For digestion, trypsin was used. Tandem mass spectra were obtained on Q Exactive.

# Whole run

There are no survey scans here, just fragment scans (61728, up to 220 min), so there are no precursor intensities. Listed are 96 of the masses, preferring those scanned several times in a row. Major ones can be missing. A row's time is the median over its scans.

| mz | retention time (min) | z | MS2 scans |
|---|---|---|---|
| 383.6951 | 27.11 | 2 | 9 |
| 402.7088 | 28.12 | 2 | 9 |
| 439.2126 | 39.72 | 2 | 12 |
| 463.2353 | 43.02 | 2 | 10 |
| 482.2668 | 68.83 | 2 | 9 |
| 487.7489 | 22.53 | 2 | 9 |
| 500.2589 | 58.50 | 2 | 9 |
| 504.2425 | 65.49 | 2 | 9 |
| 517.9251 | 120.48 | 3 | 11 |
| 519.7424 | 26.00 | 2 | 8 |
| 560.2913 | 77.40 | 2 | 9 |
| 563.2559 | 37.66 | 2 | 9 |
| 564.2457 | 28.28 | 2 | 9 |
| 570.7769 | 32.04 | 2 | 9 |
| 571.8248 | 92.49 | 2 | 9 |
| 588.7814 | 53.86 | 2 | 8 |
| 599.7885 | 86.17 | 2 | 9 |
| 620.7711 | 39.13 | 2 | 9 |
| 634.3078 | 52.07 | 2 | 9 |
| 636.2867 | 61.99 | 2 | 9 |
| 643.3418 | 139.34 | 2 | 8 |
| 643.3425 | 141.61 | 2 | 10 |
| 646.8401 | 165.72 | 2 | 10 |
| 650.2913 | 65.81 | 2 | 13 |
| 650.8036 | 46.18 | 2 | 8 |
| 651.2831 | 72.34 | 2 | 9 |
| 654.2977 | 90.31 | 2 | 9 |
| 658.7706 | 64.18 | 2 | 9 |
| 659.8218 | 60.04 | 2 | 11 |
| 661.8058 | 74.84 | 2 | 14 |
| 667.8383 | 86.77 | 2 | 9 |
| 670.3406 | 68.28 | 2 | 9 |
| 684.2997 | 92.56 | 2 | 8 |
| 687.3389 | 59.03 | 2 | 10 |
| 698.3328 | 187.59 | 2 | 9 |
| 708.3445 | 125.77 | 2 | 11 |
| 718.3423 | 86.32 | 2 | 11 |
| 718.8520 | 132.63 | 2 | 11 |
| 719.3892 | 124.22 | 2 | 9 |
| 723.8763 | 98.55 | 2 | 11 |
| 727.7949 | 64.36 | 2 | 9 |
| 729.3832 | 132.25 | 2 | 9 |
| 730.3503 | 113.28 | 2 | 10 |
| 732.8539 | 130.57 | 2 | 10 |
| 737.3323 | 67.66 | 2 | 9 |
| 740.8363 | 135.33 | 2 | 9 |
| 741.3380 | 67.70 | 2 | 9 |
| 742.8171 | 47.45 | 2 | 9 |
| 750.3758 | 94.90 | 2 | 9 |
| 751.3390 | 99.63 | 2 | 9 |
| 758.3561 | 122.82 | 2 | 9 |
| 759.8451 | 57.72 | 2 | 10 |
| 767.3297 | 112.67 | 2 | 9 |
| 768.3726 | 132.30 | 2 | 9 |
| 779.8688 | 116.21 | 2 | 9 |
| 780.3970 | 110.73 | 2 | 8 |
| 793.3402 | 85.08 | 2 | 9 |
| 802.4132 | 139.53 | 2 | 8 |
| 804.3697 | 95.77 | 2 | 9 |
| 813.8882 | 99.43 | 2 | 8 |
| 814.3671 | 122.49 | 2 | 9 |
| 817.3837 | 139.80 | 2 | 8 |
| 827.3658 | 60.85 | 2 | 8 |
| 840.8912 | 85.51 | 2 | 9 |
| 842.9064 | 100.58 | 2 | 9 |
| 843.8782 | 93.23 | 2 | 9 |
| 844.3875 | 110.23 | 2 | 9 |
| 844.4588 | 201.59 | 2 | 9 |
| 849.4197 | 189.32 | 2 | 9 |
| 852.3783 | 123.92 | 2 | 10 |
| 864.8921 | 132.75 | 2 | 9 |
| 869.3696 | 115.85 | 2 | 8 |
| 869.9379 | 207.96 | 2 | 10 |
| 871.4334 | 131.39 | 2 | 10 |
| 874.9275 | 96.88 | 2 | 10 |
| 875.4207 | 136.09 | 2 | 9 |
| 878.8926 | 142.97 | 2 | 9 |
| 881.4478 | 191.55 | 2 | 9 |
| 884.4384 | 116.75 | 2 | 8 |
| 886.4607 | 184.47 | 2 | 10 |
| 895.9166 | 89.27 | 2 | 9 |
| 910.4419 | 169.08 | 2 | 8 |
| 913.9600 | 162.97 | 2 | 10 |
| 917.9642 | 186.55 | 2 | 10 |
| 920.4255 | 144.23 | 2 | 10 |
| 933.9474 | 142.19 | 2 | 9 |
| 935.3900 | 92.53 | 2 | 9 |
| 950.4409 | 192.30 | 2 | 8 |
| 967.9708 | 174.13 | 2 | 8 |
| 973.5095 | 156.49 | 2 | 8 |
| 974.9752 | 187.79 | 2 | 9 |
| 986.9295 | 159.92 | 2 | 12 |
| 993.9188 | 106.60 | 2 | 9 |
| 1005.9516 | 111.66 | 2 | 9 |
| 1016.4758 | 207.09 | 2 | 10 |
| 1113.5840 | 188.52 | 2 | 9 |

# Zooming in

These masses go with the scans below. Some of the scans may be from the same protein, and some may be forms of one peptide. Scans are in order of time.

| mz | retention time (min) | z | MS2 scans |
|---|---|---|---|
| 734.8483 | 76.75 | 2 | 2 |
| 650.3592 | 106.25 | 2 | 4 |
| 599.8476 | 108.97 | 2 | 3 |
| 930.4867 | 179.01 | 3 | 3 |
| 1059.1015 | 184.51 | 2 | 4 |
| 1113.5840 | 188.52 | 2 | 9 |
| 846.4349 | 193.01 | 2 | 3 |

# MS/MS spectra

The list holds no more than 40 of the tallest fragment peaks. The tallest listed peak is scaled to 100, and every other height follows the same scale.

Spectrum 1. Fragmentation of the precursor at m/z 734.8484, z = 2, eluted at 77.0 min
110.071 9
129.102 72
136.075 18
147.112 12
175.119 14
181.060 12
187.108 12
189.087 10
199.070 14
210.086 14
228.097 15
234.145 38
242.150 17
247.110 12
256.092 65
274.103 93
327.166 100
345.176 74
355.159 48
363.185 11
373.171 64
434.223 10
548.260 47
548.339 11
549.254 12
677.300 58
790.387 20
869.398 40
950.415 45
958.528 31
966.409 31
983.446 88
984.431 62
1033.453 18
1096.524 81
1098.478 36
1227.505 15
Top hit: ESGVINSSNFAESK
Confidence in the match: near certain
Interpreted peaks: 129.102 [y1-H2O], 147.112 [y1], 189.087 [a2], 199.070 [b2-H2O], 234.145 [y2], 256.092 [b3-H2O], 274.103 [b3], 345.176 [y3-H2O], 355.159 [b4-H2O], 363.185 [y3], 373.171 [b4], 434.223 [y4], 869.398 [y8], 966.409 [y9-NH3], 983.446 [y9], 1096.524 [y10]

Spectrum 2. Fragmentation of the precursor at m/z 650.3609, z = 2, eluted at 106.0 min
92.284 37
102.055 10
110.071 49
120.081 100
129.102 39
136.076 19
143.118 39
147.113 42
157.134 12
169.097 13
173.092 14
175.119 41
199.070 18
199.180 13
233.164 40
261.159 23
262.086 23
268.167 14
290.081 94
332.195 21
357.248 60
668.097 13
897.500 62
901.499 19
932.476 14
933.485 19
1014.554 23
Top hit: unknown

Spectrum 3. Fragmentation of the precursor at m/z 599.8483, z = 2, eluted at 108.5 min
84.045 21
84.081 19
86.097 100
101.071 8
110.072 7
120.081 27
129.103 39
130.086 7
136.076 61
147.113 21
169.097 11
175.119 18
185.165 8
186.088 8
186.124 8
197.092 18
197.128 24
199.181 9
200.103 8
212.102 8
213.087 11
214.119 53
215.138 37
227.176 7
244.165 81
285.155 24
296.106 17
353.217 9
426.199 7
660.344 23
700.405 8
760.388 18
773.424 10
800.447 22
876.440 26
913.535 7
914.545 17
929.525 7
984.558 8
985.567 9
Top hit: VNALENVTIPK selected as M+1
Confidence in the match: near certain
Interpreted peaks: 84.045 [immonium E-H2O], 84.081 [immonium K-NH3], 86.097 [immonium L/I], 129.103 [y1-H2O], 130.086 [y1-NH3], 147.113 [y1], 186.088 [int. NA], 186.124 [a2], 197.092 [b2-NH3], 197.128 [int. TI-H2O], 214.119 [b2], 215.138 [int. TI], 244.165 [y2], 285.155 [b3], 800.447 [y7], 913.535 [y8], 914.545 [y8+i]

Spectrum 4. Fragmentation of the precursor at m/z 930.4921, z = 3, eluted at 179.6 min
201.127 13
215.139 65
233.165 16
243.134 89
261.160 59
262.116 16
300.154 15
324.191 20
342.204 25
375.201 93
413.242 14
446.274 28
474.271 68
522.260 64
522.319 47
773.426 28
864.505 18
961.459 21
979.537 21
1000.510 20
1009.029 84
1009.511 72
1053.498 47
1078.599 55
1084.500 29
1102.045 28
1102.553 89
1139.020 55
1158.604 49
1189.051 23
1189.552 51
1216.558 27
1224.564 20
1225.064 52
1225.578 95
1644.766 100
Top hit: IFNVIGEPVDEQGDVVVDQTLPIHR
Confidence in the match: very likely
Interpreted peaks: 233.165 [a2], 261.160 [b2], 300.154 [int. IGE], 375.201 [b3], 413.242 [int. DVVV], 446.274 [a4], 474.271 [b4], 522.319 [y4], 773.426 [b7], 864.505 [y7], 979.537 [y8], 1000.510 [y18-NH3^2], 1009.029 [y18^2], 1078.599 [y9], 1102.045 [y20^2], 1158.604 [y21^2]

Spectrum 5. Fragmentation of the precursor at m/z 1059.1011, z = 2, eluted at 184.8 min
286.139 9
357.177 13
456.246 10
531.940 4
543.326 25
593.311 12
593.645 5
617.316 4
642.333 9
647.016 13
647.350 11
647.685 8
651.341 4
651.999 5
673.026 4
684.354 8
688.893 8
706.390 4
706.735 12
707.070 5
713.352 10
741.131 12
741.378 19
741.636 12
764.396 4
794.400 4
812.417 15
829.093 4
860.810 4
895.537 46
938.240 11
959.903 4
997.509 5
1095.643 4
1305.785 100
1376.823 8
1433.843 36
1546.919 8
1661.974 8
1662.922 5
Top hit: GVEAVDLGAPITVPVGVPTLGR
Confidence in the match: very likely
Interpreted peaks: 286.139 [b3], 357.177 [b4], 456.246 [b5], 543.326 [y5], 684.354 [b7], 741.378 [b8], 794.400 [b9-H2O], 812.417 [b9], 895.537 [y9], 1095.643 [y11], 1305.785 [y13], 1376.823 [y14], 1433.843 [y15], 1546.919 [y16], 1661.974 [y17]

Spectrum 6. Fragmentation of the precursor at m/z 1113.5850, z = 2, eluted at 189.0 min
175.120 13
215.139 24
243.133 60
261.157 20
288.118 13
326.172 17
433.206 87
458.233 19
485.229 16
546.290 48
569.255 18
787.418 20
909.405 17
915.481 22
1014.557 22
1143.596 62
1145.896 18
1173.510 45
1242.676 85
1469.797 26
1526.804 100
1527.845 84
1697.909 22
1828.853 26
Top hit: IETADGIGNIVEVQQLLGDNK
Confidence in the match: near certain
Interpreted peaks: 215.139 [a2], 243.133 [b2], 261.157 [y2], 288.118 [int. TAD], 326.172 [b3-H2O], 433.206 [y4], 546.290 [y5], 569.255 [b6-H2O], 787.418 [y7], 915.481 [y8], 1014.557 [y9], 1143.596 [y10], 1242.676 [y11], 1469.797 [y13], 1526.804 [y14]

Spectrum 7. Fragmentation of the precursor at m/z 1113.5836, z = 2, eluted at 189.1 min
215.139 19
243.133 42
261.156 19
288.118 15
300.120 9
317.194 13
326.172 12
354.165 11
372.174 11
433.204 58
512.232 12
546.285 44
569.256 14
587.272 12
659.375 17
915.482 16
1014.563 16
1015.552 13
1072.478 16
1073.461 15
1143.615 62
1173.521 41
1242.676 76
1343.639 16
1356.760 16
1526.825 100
Same precursor as scan 6 and at about the same time. Shared peaks include scan 6's y2, y4, y5, y8, y9, y10, y11 and y14.
Top hit: IETADGIGNIVEVQQLLGDNK
Confidence in the match: near certain
Interpreted peaks: 215.139 [a2], 243.133 [b2], 261.156 [y2], 288.118 [int. TAD], 326.172 [b3-H2O], 433.204 [y4], 512.232 [b5-H2O], 546.285 [y5], 569.256 [b6-H2O], 587.272 [b6], 659.375 [y6], 915.482 [y8], 1014.563 [y9], 1143.615 [y10], 1242.676 [y11], 1526.825 [y14]

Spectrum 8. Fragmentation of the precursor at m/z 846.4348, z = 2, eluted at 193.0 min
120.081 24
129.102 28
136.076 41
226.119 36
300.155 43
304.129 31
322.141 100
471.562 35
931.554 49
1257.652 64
Top hit: YGTLPQLMEQLEAAK
Confidence in the match: toss-up
Interpreted peaks: 129.102 [y1-H2O], 136.076 [immonium Y], 226.119 [int. PQ], 304.129 [b3-H2O], 322.141 [b3], 1257.652 [y11]

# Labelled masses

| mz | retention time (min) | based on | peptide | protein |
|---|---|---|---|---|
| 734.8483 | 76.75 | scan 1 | ESGVINSSNFAESK | atpB |
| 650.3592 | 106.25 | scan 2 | unknown | - |
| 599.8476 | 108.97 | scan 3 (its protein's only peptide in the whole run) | VNALENVTIPK selected as M+1 | V-type h-atpase subunit (B8BR92) (rests on one peptide) |
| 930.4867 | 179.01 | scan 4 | IFNVIGEPVDEQGDVVVDQTLPIHR | atpB |
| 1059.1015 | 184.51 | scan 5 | GVEAVDLGAPITVPVGVPTLGR | atpB |
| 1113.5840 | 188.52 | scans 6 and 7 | IETADGIGNIVEVQQLLGDNK | atpB |
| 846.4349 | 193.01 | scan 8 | YGTLPQLMEQLEAAK (uncertain) | CLPB2, if the peptide is right |

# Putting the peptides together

- Scans 1, 4, 5, 6 and 7: 4 peptides of ATP synthase subunit beta, chloroplastic (atpB, A0T0R6, Thalassiosira pseudonana). These scans cover residues 36-56, 71-117 and 201-214 of its 474 residues.